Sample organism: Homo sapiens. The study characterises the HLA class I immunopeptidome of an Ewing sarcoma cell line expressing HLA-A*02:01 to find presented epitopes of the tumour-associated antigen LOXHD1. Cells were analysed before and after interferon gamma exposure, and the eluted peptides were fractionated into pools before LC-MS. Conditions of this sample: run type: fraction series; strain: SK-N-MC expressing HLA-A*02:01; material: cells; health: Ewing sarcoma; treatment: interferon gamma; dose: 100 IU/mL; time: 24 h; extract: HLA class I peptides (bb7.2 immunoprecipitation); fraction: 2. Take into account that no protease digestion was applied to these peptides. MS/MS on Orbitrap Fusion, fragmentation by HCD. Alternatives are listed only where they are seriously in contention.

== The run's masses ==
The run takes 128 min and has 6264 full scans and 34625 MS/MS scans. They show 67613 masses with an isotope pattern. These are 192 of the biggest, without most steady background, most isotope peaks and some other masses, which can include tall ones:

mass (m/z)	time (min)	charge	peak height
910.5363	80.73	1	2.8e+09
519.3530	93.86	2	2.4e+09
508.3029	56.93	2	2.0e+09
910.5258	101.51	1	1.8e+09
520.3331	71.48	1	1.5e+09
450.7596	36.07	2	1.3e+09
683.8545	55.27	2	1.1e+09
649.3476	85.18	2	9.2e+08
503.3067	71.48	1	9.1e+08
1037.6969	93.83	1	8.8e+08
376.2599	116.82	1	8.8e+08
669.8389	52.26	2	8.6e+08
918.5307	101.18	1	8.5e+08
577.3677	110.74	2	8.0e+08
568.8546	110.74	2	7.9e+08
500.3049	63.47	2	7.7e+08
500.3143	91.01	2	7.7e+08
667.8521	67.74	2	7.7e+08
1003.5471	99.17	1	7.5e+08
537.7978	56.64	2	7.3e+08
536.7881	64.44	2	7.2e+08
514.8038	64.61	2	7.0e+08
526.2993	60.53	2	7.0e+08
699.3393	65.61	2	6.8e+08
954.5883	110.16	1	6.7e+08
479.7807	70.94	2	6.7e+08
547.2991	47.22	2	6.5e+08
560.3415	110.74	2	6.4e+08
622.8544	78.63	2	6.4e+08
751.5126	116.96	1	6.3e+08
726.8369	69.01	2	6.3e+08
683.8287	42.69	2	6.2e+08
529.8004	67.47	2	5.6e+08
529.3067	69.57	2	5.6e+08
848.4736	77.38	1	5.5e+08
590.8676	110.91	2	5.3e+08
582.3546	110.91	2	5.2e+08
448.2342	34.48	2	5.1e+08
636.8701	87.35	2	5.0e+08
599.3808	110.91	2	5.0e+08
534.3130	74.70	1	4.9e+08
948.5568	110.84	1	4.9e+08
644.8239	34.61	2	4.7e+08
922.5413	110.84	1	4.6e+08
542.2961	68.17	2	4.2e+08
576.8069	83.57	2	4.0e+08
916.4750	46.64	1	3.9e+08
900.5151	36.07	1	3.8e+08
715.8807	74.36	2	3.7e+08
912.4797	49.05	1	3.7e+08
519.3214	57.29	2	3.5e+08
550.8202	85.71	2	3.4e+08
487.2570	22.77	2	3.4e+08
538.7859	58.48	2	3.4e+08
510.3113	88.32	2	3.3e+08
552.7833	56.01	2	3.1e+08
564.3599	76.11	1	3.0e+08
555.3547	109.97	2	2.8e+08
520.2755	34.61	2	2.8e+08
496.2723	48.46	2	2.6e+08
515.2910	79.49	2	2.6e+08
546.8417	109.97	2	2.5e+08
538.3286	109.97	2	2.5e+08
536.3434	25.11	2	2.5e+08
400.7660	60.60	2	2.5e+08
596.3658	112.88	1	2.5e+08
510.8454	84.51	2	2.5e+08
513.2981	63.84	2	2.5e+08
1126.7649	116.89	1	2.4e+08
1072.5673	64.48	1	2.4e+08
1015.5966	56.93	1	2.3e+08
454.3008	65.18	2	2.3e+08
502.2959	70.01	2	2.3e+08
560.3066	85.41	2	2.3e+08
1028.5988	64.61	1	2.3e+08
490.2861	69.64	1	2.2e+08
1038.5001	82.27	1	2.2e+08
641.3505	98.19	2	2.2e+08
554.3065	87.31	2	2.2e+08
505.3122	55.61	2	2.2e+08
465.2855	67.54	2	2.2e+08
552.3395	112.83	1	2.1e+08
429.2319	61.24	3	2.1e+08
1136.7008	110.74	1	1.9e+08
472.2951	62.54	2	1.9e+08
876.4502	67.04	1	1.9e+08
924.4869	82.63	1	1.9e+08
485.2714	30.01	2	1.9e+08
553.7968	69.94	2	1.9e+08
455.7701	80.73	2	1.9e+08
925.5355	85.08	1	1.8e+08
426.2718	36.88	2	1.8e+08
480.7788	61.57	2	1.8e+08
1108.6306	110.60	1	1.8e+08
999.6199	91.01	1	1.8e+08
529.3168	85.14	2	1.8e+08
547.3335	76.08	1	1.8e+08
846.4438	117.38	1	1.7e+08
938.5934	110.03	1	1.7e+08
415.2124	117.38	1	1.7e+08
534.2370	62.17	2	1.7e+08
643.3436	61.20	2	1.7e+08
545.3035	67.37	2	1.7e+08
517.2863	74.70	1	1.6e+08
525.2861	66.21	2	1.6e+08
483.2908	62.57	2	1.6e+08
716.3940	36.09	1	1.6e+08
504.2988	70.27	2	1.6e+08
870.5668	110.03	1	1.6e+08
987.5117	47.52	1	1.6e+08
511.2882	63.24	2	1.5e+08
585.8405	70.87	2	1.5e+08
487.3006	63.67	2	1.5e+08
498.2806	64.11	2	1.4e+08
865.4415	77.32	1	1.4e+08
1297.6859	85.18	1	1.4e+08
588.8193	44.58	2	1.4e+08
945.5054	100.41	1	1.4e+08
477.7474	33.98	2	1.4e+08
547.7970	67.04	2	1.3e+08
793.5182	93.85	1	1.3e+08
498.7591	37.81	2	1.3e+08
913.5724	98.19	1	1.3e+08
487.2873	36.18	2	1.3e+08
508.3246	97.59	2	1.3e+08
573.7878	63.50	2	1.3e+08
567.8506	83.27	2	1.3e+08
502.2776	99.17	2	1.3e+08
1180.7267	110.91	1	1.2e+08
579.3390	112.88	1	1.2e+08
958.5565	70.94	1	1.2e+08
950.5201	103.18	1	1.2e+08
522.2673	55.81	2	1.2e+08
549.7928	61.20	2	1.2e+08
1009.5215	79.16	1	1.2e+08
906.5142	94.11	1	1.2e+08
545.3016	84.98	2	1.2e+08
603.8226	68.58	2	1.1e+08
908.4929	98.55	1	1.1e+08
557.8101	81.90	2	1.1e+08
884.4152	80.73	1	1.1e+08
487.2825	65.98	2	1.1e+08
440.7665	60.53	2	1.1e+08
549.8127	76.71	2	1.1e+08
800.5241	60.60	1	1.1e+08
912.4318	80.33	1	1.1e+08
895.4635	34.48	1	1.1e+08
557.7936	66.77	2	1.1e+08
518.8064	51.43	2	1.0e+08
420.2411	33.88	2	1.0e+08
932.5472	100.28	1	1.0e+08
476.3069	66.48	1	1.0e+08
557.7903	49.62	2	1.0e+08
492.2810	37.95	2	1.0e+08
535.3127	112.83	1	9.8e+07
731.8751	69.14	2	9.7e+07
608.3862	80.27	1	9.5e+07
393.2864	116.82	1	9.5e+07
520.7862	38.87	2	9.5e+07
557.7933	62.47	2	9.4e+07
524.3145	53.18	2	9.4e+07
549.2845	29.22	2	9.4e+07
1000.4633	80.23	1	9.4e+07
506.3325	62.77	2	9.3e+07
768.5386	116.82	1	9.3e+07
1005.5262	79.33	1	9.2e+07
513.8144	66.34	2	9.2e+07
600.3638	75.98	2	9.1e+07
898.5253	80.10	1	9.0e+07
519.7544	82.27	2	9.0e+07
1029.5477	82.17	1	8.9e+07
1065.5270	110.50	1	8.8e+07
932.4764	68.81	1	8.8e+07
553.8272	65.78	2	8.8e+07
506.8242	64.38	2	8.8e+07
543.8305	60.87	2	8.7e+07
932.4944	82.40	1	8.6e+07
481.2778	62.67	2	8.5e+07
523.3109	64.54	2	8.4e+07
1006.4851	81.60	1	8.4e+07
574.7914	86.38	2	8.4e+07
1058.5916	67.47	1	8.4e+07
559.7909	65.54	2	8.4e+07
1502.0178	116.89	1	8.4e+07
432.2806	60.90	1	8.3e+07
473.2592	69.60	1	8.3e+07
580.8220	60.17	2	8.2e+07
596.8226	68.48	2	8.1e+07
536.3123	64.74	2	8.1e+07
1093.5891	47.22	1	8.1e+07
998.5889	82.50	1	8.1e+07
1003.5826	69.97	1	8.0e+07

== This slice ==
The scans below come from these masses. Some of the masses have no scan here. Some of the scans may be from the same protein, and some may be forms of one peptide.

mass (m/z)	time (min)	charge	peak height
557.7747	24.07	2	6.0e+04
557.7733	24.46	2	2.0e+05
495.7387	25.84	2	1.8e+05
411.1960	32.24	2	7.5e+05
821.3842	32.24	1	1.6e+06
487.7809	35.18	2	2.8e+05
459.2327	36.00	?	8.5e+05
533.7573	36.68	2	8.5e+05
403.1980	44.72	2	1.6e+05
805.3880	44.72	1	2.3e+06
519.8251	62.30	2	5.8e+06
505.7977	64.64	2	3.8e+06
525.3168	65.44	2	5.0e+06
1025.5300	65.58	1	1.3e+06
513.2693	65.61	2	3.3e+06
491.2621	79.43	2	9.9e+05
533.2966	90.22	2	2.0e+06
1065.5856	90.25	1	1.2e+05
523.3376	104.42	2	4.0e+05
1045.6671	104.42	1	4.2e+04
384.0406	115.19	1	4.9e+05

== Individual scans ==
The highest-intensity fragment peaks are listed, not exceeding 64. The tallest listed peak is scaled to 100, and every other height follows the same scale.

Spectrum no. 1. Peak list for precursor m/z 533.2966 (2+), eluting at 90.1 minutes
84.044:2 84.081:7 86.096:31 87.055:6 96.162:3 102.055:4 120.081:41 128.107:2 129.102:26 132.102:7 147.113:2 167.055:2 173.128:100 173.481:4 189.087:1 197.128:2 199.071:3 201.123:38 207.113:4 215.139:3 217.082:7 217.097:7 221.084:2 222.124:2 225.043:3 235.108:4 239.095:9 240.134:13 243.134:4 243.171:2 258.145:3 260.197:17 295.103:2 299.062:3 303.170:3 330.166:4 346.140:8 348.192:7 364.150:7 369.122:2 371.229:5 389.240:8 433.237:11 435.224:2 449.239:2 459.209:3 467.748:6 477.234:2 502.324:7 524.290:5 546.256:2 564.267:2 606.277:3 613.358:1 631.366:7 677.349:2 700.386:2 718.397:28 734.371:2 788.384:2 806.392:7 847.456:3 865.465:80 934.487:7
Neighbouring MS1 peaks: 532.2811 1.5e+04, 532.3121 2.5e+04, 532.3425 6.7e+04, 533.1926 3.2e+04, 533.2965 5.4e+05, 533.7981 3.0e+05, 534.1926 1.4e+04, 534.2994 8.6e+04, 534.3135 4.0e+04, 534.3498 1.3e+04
Match: SLFSEIEKL
Confidence: 99%
Could also be: none
From: Myotubularin-related protein 13 (SBF2, Q86WG5)
Peak labels: 132.102 y1 | 260.197 y2 | 389.240 y3 | 502.324 y4 | 631.366 y5 | 718.397 y6 | 865.465 y7 | 433.237 y7++ | 201.123 b2 | 348.192 b3 | 435.224 b4 | 564.267 b5 | 677.349 b6 | 806.392 b7 | 934.487 b8 | 467.748 b8++ | 243.171 y2-NH3 | 371.229 y3-H2O | 613.358 y5-H2O | 700.386 y6-H2O | 847.456 y7-H2O | 546.256 b5-H2O | 788.384 b7-H2O | 173.128 a2 | 524.290 precursor-H2O++ | 189.087 int SE-CO | 199.071 int SE-H2O | 207.113 int FS-CO | 215.139 int EI-CO | 217.082 int SE | 217.097 int FS-H2O | 235.108 int FS | 240.134 int EK-H2O | 243.134 int EI | 258.145 int EK | 330.166 int SEI | 346.140 int FSE-H2O | 364.150 int FSE | 459.209 int SEIE | 477.234 int LFSE | 84.044 imm. E-H2O | 84.081 imm. K-NH3 | 86.096 imm. L/I | 102.055 imm. E | 120.081 imm. F

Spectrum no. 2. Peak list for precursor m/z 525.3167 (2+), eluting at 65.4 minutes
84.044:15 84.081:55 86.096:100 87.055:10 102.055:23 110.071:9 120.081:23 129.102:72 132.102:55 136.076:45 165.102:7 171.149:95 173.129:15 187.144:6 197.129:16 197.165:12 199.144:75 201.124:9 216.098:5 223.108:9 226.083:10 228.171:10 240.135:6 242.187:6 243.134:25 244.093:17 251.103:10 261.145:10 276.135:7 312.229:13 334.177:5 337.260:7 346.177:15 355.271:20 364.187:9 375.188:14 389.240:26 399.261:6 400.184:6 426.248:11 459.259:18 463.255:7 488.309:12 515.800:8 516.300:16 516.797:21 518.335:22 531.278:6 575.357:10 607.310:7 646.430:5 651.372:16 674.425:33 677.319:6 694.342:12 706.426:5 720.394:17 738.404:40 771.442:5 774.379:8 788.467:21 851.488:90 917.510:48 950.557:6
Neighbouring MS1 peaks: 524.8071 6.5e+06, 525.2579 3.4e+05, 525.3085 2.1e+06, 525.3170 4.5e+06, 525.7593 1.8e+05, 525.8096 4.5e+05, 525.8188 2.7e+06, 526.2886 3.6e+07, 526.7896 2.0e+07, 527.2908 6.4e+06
Match: VVLSYVKEI
Confidence: 99%
Could also be: none
From: Vacuolar protein sorting-associated protein 41 homolog (VPS41, P49754)
Peak labels: 132.102 y1 | 261.145 y2 | 389.240 y3 | 488.309 y4 | 651.372 y5 | 738.404 y6 | 851.488 y7 | 426.248 y7++ | 950.557 y8 | 199.144 b2 | 312.229 b3 | 399.261 b4 | 243.134 y2-H2O | 720.394 y6-H2O | 171.149 a2 | 173.129 int LS-CO | 201.124 int LS | 223.108 int SY-CO | 228.171 int VK | 251.103 int SY | 346.177 int LSY-H2O | 364.187 int LSY | 463.255 int VLSY | 84.044 imm. E-H2O | 84.081 imm. K-NH3 | 86.096 imm. L/I | 102.055 imm. E | 136.076 imm. Y
Likely also present: KLLYGVNEI (2+, m/z 524.81): 242.187 b2 | 355.271 b3 | 375.188 y3 | 518.335 b4 | 531.278 y5 | 575.357 b5 | 674.425 b6 | 694.342 y6 | 788.467 b7 | 917.510 b8

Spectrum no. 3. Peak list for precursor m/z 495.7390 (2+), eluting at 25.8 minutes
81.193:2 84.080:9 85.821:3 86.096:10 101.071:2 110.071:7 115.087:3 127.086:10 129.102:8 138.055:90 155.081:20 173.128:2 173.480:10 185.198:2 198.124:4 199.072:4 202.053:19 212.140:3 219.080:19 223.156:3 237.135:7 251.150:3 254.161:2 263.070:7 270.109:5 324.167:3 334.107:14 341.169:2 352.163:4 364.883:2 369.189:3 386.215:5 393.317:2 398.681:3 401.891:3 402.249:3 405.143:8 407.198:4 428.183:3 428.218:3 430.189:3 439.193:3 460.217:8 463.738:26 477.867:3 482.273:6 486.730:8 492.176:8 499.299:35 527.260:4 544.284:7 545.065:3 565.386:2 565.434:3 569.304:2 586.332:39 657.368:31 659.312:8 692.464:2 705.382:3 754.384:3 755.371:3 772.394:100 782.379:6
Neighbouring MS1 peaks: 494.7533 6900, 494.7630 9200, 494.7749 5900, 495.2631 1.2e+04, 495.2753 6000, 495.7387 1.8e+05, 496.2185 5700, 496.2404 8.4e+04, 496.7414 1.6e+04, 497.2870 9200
Match: AM[Oxidation]DASPRNI
Confidence: 99%
Could also be: none
From: 1-phosphatidylinositol 3-phosphate 5-kinase (PIKFYVE, Q9Y2I7)
Peak labels: 402.249 y3 | 499.299 y4 | 586.332 y5 | 657.368 y6 | 772.394 y7 | 460.217 y8++ | 219.080 b2 | 334.107 b3 | 405.143 b4 | 492.176 b5 | 430.189 b8++ | 482.273 y4-NH3 | 569.304 y5-NH3 | 754.384 y7-H2O | 755.371 y7-NH3 | 428.218 y8-CH4SO++ | 155.081 b2-CH4SO | 270.109 b3-CH4SO | 463.738 precursor-CH4SO++ | 486.730 precursor-H2O++ | 254.161 int PR | 263.070 int M[Oxidation]D | 86.096 imm. L/I

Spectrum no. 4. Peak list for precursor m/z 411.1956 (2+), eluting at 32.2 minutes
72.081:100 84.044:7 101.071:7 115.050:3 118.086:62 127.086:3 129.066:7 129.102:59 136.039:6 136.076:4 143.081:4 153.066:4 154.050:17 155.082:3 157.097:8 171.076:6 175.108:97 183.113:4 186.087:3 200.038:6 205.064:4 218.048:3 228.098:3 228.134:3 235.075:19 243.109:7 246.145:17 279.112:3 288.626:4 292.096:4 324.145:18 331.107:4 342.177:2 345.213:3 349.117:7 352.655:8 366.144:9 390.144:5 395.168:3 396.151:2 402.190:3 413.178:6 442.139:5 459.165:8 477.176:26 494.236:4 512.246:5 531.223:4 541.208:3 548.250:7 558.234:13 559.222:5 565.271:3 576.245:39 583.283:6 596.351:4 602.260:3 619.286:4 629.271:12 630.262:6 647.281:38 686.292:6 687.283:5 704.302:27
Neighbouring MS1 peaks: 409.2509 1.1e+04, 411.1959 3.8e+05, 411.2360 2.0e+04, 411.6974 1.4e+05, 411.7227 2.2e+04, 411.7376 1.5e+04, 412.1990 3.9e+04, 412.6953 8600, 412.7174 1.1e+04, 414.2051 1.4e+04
Match: SM[Oxidation]GGQVAGV
Confidence: 99%
Could also be: none
From: Monoacylglycerol lipase ABHD6 (ABHD6, Q9BV23)
Peak labels: 118.086 y1 | 175.108 y2 | 246.145 y3 | 345.213 y4 | 235.075 b2 | 292.096 b3 | 349.117 b4 | 477.176 b5 | 576.245 b6 | 647.281 b7 | 704.302 b8 | 157.097 y2-H2O | 228.134 y3-H2O | 171.076 b2-CH4SO | 228.098 b3-CH4SO | 331.107 b4-H2O | 413.178 b5-CH4SO | 459.165 b5-H2O | 512.246 b6-CH4SO | 558.234 b6-H2O | 559.222 b6-NH3 | 583.283 b7-CH4SO | 629.271 b7-H2O | 686.292 b8-H2O | 687.283 b8-NH3 | 548.250 a6 | 619.286 a7 | 402.190 precursor-H2O++ | 115.050 int GG | 129.066 int AG | 186.087 int GQ | 205.064 int M[Oxidation]G | 243.109 int GGQ | 342.177 int GGQV | 390.144 int M[Oxidation]GGQ | 72.081 imm. V | 84.044 imm. Q-NH3 | 101.071 imm. Q

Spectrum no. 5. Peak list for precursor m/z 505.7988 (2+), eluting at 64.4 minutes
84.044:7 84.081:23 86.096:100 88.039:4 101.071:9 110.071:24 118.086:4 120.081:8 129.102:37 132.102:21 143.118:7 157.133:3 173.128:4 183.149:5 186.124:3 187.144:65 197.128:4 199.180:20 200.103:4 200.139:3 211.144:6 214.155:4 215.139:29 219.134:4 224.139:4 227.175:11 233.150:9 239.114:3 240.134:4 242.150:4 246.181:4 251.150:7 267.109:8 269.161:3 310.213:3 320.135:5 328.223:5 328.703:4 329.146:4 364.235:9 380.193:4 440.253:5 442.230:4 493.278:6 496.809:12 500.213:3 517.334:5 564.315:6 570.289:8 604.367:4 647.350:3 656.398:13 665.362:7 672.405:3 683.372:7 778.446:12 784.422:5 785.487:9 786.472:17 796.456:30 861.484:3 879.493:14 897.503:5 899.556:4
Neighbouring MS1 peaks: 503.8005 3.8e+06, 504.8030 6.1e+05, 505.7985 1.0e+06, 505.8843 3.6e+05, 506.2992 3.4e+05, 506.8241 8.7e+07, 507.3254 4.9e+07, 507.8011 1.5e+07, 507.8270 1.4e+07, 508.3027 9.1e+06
Match: TLLIHEATL
Confidence: 99%
Could also be: none
From: Zinc phosphodiesterase ELAC protein 2 (ELAC2, Q9BQ52)
Peak labels: 132.102 y1 | 233.150 y2 | 570.289 y5 | 683.372 y6 | 796.456 y7 | 215.139 b2 | 328.223 b3 | 778.446 b7 | 879.493 b8 | 440.253 b8++ | 665.362 y6-H2O | 197.128 b2-H2O | 310.213 b3-H2O | 861.484 b8-H2O | 187.144 a2 | 199.180 int LL-CO | 227.175 int LL | 239.114 int HE-CO | 251.150 int IH | 267.109 int HE | 364.235 int LIH | 380.193 int IHE | 493.278 int LIHE | 84.044 imm. E-H2O | 86.096 imm. L/I | 110.071 imm. H

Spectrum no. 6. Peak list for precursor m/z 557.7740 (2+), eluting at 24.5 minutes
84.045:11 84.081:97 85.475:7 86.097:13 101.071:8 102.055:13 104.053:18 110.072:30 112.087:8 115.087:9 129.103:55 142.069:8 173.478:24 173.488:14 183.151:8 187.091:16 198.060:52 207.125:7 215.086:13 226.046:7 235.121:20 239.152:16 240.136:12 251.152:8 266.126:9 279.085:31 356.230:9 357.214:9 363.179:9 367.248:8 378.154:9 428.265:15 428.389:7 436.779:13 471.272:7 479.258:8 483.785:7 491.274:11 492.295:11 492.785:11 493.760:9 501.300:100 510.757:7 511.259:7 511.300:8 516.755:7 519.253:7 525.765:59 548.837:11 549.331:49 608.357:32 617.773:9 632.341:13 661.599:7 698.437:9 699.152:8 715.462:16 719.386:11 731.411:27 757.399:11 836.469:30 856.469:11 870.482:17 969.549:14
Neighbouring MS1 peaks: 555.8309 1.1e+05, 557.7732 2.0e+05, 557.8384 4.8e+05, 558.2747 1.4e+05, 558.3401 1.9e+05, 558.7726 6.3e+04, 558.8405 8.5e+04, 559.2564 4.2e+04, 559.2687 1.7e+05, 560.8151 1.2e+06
Match: MM[Oxidation]VEPHQKV
Confidence: 45%
Could also be: M[Oxidation]MVEPHQKV - 35%
The fragments leave the site open.
From: Lysine-specific demethylase 3B (KDM3B, Q7LBC6), if the peptide is right
Peak labels for the leading candidate: 511.300 y4 | 608.357 y5 | 836.469 y7 | 279.085 b2 | 378.154 b3 | 356.230 y3-H2O | 357.214 y3-NH3 | 719.386 y6-H2O | 215.086 b2-CH4SO | 84.045 imm. E-H2O | 84.081 imm. K-NH3 | 101.071 imm. Q | 102.055 imm. E | 104.053 imm. M | 110.072 imm. H

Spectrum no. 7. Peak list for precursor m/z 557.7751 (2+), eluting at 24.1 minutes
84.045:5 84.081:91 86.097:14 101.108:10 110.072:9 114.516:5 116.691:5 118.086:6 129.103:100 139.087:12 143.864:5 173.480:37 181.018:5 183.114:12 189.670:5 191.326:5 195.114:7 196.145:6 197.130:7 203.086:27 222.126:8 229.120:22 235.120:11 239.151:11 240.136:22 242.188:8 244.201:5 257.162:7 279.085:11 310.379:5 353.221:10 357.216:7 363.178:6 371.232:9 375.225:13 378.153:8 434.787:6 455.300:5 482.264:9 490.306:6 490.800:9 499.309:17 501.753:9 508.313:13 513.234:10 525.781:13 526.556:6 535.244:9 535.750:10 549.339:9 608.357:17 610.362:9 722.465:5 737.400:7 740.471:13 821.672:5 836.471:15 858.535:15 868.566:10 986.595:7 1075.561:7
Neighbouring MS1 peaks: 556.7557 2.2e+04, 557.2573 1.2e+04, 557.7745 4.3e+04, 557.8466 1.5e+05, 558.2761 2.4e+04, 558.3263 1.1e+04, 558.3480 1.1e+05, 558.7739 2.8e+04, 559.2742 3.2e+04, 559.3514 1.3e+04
Match: MM[Oxidation]VEPHQKV
Confidence: 35%
Could also be: M[Oxidation]MVEPHQKV - 30%
The fragments leave the site open.
From: Lysine-specific demethylase 3B (KDM3B, Q7LBC6), if the peptide is right
Peak labels for the leading candidate: 118.086 y1 | 608.357 y5 | 737.400 y6 | 836.471 y7 | 279.085 b2 | 378.153 b3 | 357.216 y3-NH3 | 525.781 precursor-CH4SO++ | 84.045 imm. E-H2O | 84.081 imm. K-NH3 | 101.108 imm. K | 110.072 imm. H

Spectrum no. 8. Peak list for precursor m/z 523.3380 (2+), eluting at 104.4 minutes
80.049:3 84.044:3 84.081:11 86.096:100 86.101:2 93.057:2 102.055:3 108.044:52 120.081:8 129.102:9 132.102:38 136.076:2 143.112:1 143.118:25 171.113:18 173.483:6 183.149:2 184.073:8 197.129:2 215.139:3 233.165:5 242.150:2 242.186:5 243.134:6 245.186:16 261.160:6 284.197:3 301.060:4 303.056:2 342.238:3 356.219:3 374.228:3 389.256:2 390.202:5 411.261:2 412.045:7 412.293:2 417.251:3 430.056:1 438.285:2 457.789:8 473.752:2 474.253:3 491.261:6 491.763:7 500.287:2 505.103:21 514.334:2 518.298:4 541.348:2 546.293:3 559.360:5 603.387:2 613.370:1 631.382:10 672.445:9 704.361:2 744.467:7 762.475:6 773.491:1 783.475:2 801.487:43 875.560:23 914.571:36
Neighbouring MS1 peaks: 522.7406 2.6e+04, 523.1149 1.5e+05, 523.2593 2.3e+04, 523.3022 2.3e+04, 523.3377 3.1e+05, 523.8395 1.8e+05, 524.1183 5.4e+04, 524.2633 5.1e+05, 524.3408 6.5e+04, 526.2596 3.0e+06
Match: AVIKFLELL
Confidence: 99%
Could also be: none
From: DNA mismatch repair protein Msh2 (MSH2, P43246)
Peak labels: 132.102 y1 | 245.186 y2 | 374.228 y3 | 762.475 y6 | 875.560 y7 | 438.285 y7++ | 171.113 b2 | 284.197 b3 | 412.293 b4 | 559.360 b5 | 672.445 b6 | 801.487 b7 | 914.571 b8 | 457.789 b8++ | 356.219 y3-H2O | 744.467 y6-H2O | 541.348 b5-H2O | 783.475 b7-H2O | 143.118 a2 | 773.491 a7 | 514.334 precursor-H2O++ | 215.139 int LE-CO | 233.165 int FL-CO | 242.186 int IK | 243.134 int LE | 261.160 int FL | 389.256 int IKF | 390.202 int FLE | 518.298 int KFLE | 84.044 imm. E-H2O | 84.081 imm. K-NH3 | 86.096 imm. L/I | 102.055 imm. E | 120.081 imm. F

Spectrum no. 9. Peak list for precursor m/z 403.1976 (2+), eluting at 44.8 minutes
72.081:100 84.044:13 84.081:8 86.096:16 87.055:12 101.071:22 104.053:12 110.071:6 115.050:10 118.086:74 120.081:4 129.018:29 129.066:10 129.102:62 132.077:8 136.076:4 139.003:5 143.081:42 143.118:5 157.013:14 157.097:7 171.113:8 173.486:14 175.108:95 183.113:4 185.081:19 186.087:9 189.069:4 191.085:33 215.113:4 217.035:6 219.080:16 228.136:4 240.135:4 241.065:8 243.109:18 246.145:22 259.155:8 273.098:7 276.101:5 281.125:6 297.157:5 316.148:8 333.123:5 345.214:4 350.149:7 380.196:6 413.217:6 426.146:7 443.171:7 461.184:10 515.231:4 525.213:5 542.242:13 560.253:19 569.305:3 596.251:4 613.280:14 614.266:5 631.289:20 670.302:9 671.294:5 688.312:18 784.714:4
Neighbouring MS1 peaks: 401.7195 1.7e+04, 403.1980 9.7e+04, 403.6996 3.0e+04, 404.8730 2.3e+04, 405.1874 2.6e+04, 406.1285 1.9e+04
Against scan 4, the neutral mass is about 16.00 Da lighter. Recurring here: that scan's y1, y2, y3 and y4. Moved by the same mass: that scan's b2 to 219.080, b3 to 276.101, b4 to 333.123, b5 to 461.184, b6 to 560.253.
Match: SMGGQVAGV
Confidence: 99%
Could also be: none
From: Monoacylglycerol lipase ABHD6 (ABHD6, Q9BV23)
Peak labels: 118.086 y1 | 175.108 y2 | 246.145 y3 | 345.214 y4 | 219.080 b2 | 276.101 b3 | 333.123 b4 | 461.184 b5 | 560.253 b6 | 631.289 b7 | 688.312 b8 | 157.097 y2-H2O | 228.136 y3-H2O | 443.171 b5-H2O | 542.242 b6-H2O | 613.280 b7-H2O | 614.266 b7-NH3 | 670.302 b8-H2O | 191.085 a2 | 87.055 int GG-CO | 115.050 int GG | 129.066 int AG | 143.118 int VA-CO | 171.113 int VA | 186.087 int GQ | 189.069 int MG | 243.109 int GGQ | 72.081 imm. V | 84.044 imm. Q-NH3 | 101.071 imm. Q | 104.053 imm. M

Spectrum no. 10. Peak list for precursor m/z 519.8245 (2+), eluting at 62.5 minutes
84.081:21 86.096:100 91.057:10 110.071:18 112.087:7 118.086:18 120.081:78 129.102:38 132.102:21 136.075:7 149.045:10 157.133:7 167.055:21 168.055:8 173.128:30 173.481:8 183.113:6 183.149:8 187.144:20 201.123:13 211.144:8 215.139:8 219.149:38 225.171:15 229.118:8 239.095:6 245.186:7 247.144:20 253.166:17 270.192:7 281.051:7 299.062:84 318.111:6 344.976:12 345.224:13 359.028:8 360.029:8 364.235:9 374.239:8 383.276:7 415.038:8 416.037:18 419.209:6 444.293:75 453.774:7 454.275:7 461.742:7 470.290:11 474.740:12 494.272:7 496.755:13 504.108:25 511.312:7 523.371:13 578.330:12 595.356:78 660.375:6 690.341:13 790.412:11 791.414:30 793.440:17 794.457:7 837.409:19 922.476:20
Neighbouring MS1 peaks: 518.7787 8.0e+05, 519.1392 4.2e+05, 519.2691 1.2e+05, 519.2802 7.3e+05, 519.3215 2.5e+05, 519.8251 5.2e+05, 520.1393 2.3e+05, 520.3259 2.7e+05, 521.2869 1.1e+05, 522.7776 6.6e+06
Match: RLLPDIRGV
Confidence: 98%
Could also be: none
From: Biogenesis of lysosome-related organelles complex 1 subunit 3 (BLOC1S3, Q6QNY0)
Peak labels: 118.086 y1 | 444.293 y4 | 270.192 b2 | 383.276 b3 | 595.356 b5 | 253.166 b2-NH3 | 578.330 b5-NH3 | 511.312 precursor-NH3++ | 86.096 imm. L/I | 112.087 imm. R-NH3

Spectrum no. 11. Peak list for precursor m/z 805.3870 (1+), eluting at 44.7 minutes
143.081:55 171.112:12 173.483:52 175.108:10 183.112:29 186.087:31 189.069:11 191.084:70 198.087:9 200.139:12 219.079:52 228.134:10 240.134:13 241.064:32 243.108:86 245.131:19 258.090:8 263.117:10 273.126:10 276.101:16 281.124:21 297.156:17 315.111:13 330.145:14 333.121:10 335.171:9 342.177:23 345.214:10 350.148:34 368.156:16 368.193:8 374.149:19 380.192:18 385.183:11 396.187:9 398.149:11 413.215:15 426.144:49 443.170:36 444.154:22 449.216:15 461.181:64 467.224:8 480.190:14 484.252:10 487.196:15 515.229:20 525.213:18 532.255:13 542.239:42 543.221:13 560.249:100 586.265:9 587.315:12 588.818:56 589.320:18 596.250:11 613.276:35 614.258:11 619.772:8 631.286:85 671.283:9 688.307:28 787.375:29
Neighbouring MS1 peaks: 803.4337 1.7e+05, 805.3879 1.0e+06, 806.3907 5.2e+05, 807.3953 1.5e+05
Same neutral mass as scan 9, at another charge and at about the same time. Shared peaks include scan 9's b3, b4, b5, b6, b7, b8, y2 and y4.
Match: SMGGQVAGV
Confidence: 99%
Could also be: none
From: Monoacylglycerol lipase ABHD6 (ABHD6, Q9BV23)
Peak labels: 175.108 y2 | 345.214 y4 | 587.315 y7 | 219.079 b2 | 276.101 b3 | 333.121 b4 | 461.181 b5 | 560.249 b6 | 631.286 b7 | 688.307 b8 | 228.134 y3-H2O | 315.111 b4-H2O | 443.170 b5-H2O | 444.154 b5-NH3 | 542.239 b6-H2O | 543.221 b6-NH3 | 613.276 b7-H2O | 614.258 b7-NH3 | 671.283 b8-NH3 | 191.084 a2 | 532.255 a6 | 787.375 precursor-H2O | 171.112 int VA | 186.087 int GQ | 189.069 int MG | 243.108 int GGQ | 342.177 int GGQV | 374.149 int MGGQ

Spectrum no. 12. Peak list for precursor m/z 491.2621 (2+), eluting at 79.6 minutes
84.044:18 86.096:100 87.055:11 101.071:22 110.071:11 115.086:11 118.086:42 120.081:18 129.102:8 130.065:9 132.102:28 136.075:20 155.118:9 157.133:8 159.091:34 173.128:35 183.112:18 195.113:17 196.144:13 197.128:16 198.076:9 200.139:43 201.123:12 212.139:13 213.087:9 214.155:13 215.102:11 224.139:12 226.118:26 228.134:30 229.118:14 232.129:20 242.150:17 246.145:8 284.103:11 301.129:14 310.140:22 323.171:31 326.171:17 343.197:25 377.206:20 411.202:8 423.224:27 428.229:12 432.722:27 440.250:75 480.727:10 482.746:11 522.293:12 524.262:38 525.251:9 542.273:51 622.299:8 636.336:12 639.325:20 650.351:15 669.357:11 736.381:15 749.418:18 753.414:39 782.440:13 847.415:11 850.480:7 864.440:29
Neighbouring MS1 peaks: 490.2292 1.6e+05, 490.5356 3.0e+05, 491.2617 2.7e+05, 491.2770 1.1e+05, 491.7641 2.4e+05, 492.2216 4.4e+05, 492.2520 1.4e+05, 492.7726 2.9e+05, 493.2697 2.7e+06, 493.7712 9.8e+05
Match: QLWNPPQV
Confidence: 99%
Could also be: none
From: Nonsense-mediated mRNA decay factor SMG7 (SMG7, Q92540)
Peak labels: 118.086 y1 | 246.145 y2 | 343.197 y3 | 440.250 y4 | 242.150 b2 | 428.229 b3 | 542.273 b4 | 639.325 b5 | 736.381 b6 | 864.440 b7 | 228.134 y2-H2O | 229.118 y2-NH3 | 326.171 y3-NH3 | 423.224 y4-NH3 | 224.139 b2-H2O | 411.202 b3-NH3 | 524.262 b4-H2O | 525.251 b4-NH3 | 622.299 b5-NH3 | 847.415 b7-NH3 | 101.071 a1 | 214.155 a2 | 482.746 precursor-NH3++ | 195.113 int PP | 226.118 int PQ | 301.129 int WN | 323.171 int PPQ | 84.044 imm. Q-NH3 | 86.096 imm. L/I | 87.055 imm. N | 159.091 imm. W

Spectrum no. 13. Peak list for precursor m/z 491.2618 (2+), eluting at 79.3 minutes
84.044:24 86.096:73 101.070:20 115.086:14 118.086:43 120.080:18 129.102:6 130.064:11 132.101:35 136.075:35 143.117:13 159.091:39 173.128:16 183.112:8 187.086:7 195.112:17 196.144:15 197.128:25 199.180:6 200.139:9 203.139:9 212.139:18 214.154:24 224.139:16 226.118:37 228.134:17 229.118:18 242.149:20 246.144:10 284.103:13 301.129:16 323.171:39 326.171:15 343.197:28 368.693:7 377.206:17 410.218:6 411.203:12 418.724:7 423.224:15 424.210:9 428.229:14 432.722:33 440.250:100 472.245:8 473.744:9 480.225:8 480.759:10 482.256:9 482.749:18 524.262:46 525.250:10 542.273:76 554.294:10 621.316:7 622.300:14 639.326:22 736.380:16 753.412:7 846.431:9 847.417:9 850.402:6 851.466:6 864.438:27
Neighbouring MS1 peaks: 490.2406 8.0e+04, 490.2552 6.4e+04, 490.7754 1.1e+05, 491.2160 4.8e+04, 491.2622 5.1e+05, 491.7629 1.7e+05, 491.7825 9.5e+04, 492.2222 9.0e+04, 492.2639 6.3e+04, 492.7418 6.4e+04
The same precursor as scan 12 and at about the same time. Shared peaks include that scan's b4, b5, b6, b7, y1, y2, y3 and y4.
Match: QLWNPPQV
Confidence: 99%
Could also be: none
From: Nonsense-mediated mRNA decay factor SMG7 (SMG7, Q92540)
Peak labels: 118.086 y1 | 246.144 y2 | 343.197 y3 | 440.250 y4 | 554.294 y5 | 242.149 b2 | 428.229 b3 | 542.273 b4 | 639.326 b5 | 736.380 b6 | 864.438 b7 | 228.134 y2-H2O | 229.118 y2-NH3 | 326.171 y3-NH3 | 423.224 y4-NH3 | 224.139 b2-H2O | 410.218 b3-H2O | 411.203 b3-NH3 | 524.262 b4-H2O | 525.250 b4-NH3 | 621.316 b5-H2O | 622.300 b5-NH3 | 846.431 b7-H2O | 847.417 b7-NH3 | 101.070 a1 | 214.154 a2 | 482.256 precursor-H2O++ | 482.749 precursor-NH3++ | 195.112 int PP | 226.118 int PQ | 301.129 int WN | 323.171 int PPQ | 84.044 imm. Q-NH3 | 86.096 imm. L/I | 159.091 imm. W

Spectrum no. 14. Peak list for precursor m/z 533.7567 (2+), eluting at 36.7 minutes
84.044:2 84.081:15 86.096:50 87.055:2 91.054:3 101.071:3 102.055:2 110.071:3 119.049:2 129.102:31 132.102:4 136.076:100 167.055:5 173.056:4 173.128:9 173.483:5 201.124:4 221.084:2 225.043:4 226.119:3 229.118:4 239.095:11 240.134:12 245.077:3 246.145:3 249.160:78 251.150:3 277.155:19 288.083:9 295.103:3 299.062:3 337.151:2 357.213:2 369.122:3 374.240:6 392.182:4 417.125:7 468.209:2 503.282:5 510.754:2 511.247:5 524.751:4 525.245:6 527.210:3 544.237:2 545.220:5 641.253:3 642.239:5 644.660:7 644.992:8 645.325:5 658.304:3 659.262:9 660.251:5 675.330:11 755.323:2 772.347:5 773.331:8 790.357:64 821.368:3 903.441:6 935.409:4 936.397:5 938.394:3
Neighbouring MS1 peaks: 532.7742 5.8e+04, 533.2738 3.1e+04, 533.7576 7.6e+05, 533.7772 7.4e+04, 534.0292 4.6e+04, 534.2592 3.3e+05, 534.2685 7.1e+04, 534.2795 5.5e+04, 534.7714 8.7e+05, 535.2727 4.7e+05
Match: YIDGDEKNL
Confidence: 99%
Could also be: none
From: Spliceosome-associated protein CWC27 homolog (CWC27, Q6UX04)
Peak labels: 132.102 y1 | 246.145 y2 | 374.240 y3 | 503.282 y4 | 675.330 y6 | 790.357 y7 | 903.441 y8 | 277.155 b2 | 392.182 b3 | 821.368 b7 | 935.409 b8 | 468.209 b8++ | 229.118 y2-NH3 | 357.213 y3-NH3 | 658.304 y6-NH3 | 772.347 y7-H2O | 773.331 y7-NH3 | 249.160 a2 | 524.751 precursor-H2O++ | 525.245 precursor-NH3++ | 173.056 int DG | 245.077 int DE | 288.083 int DGD | 417.125 int DGDE | 84.044 imm. E-H2O | 84.081 imm. K-NH3 | 86.096 imm. L/I | 87.055 imm. N | 102.055 imm. E | 136.076 imm. Y

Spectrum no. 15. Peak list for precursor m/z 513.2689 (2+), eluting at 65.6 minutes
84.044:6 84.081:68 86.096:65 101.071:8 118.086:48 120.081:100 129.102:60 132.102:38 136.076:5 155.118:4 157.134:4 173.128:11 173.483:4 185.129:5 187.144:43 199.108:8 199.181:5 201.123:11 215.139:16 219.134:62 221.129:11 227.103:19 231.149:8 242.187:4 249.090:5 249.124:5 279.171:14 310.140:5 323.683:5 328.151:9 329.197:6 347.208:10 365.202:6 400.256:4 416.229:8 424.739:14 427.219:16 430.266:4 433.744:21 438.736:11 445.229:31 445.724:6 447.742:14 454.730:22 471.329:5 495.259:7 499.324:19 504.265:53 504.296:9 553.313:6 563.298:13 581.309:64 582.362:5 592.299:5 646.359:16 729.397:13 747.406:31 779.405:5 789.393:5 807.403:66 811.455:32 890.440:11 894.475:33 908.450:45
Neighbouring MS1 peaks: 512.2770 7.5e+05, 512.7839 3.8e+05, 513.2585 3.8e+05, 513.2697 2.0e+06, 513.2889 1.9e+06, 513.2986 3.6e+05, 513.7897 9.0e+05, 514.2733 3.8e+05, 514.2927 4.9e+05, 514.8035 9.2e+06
Match: KAFSFPETV
Confidence: 99%
Could also be: none
From: T-box transcription factor TBX18 (TBX18, O95935)
Peak labels: 118.086 y1 | 219.134 y2 | 445.229 y4 | 592.299 y5 | 347.208 b3 | 581.309 b5 | 807.403 b7 | 908.450 b8 | 454.730 b8++ | 201.123 y2-H2O | 427.219 y4-H2O | 329.197 b3-H2O | 416.229 b4-H2O | 563.298 b5-H2O | 789.393 b7-H2O | 890.440 b8-H2O | 445.724 b8-H2O++ | 553.313 a5 | 779.405 a7 | 504.265 precursor-H2O++ | 199.108 int PE-CO | 227.103 int PE | 310.140 int PET-H2O | 328.151 int PET | 84.044 imm. E-H2O | 84.081 imm. K-NH3 | 120.081 imm. F
Likely also present: KIGTVM[Oxidation]TFL (2+, m/z 513.29): 132.102 y1 | 242.187 b2 | 279.171 y2 | 400.256 b4 | 499.324 b5 | 646.359 b6 | 747.406 b7 | 894.475 b8

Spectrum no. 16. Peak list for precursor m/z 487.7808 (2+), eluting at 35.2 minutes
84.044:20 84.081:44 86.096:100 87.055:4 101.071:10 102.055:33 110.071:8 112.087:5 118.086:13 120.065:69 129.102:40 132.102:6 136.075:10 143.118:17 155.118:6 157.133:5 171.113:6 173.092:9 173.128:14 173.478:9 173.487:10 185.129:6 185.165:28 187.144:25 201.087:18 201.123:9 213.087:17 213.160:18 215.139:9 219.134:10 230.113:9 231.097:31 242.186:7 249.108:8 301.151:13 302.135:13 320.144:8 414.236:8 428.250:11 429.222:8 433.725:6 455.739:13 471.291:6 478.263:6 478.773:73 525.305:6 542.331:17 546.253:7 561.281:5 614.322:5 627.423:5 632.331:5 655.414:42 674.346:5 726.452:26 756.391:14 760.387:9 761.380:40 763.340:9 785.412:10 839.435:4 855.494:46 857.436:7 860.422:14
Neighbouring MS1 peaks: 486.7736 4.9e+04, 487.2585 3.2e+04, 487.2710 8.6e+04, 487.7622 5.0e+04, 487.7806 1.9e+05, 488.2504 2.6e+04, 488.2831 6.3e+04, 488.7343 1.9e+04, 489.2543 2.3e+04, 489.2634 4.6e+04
Match: KLTQAIAET
Confidence: 99%
Could also be: none
From: Spliceosome-associated protein CWC27 homolog (CWC27, Q6UX04)
Peak labels: 120.065 y1 | 249.108 y2 | 320.144 y3 | 632.331 y6 | 242.186 b2 | 471.291 b4 | 542.331 b5 | 655.414 b6 | 726.452 b7 | 855.494 b8 | 428.250 b8++ | 102.055 y1-H2O | 231.097 y2-H2O | 302.135 y3-H2O | 525.305 b5-NH3 | 627.423 a6 | 478.773 precursor-H2O++ | 157.133 int AI-CO | 173.092 int AE-CO | 185.129 int AI | 187.144 int LT-CO | 201.087 int AE | 215.139 int LT | 230.113 int TQ | 301.151 int TQA | 414.236 int LTQA | 84.044 imm. E-H2O | 84.081 imm. K-NH3 | 86.096 imm. L/I | 101.071 imm. Q

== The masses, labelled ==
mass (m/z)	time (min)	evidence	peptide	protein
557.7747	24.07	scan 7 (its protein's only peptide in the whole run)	MM[Oxidation]VEPHQKV (only a guess)	KDM3B, if the peptide is right (rests on one peptide)
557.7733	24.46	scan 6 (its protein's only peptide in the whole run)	MM[Oxidation]VEPHQKV (only a guess)	KDM3B, if the peptide is right (rests on one peptide)
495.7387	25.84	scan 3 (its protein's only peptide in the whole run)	AM[Oxidation]DASPRNI	PIKFYVE (rests on one peptide)
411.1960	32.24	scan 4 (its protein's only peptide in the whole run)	SM[Oxidation]GGQVAGV	ABHD6 (rests on one peptide)
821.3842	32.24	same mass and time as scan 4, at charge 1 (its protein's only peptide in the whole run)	SM[Oxidation]GGQVAGV	ABHD6 (rests on one peptide)
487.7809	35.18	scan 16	KLTQAIAET	CWC27
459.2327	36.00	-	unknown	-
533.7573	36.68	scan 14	YIDGDEKNL	CWC27
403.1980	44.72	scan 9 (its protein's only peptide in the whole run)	SMGGQVAGV	ABHD6 (rests on one peptide)
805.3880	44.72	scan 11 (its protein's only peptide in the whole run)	SMGGQVAGV	ABHD6 (rests on one peptide)
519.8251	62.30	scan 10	RLLPDIRGV	BLOC1S3
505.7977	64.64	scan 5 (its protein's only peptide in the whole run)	TLLIHEATL	ELAC2 (rests on one peptide)
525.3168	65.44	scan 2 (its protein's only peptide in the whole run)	VVLSYVKEI	VPS41 (rests on one peptide)
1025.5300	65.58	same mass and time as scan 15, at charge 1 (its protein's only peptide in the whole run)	KAFSFPETV	TBX18 (rests on one peptide)
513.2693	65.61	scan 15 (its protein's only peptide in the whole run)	KAFSFPETV	TBX18 (rests on one peptide)
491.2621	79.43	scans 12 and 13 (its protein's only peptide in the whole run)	QLWNPPQV	SMG7 (rests on one peptide)
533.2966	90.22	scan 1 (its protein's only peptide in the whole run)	SLFSEIEKL	SBF2 (rests on one peptide)
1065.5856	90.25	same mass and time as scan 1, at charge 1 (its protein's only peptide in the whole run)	SLFSEIEKL	SBF2 (rests on one peptide)
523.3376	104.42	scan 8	AVIKFLELL	MSH2
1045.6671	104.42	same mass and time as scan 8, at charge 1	AVIKFLELL	MSH2
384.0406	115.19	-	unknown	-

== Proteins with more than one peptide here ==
- Scans 14 and 16: 2 peptides of Spliceosome-associated protein CWC27 homolog (CWC27, Q6UX04). These scans cover residues 272-280 and 395-403 of its 472 residues.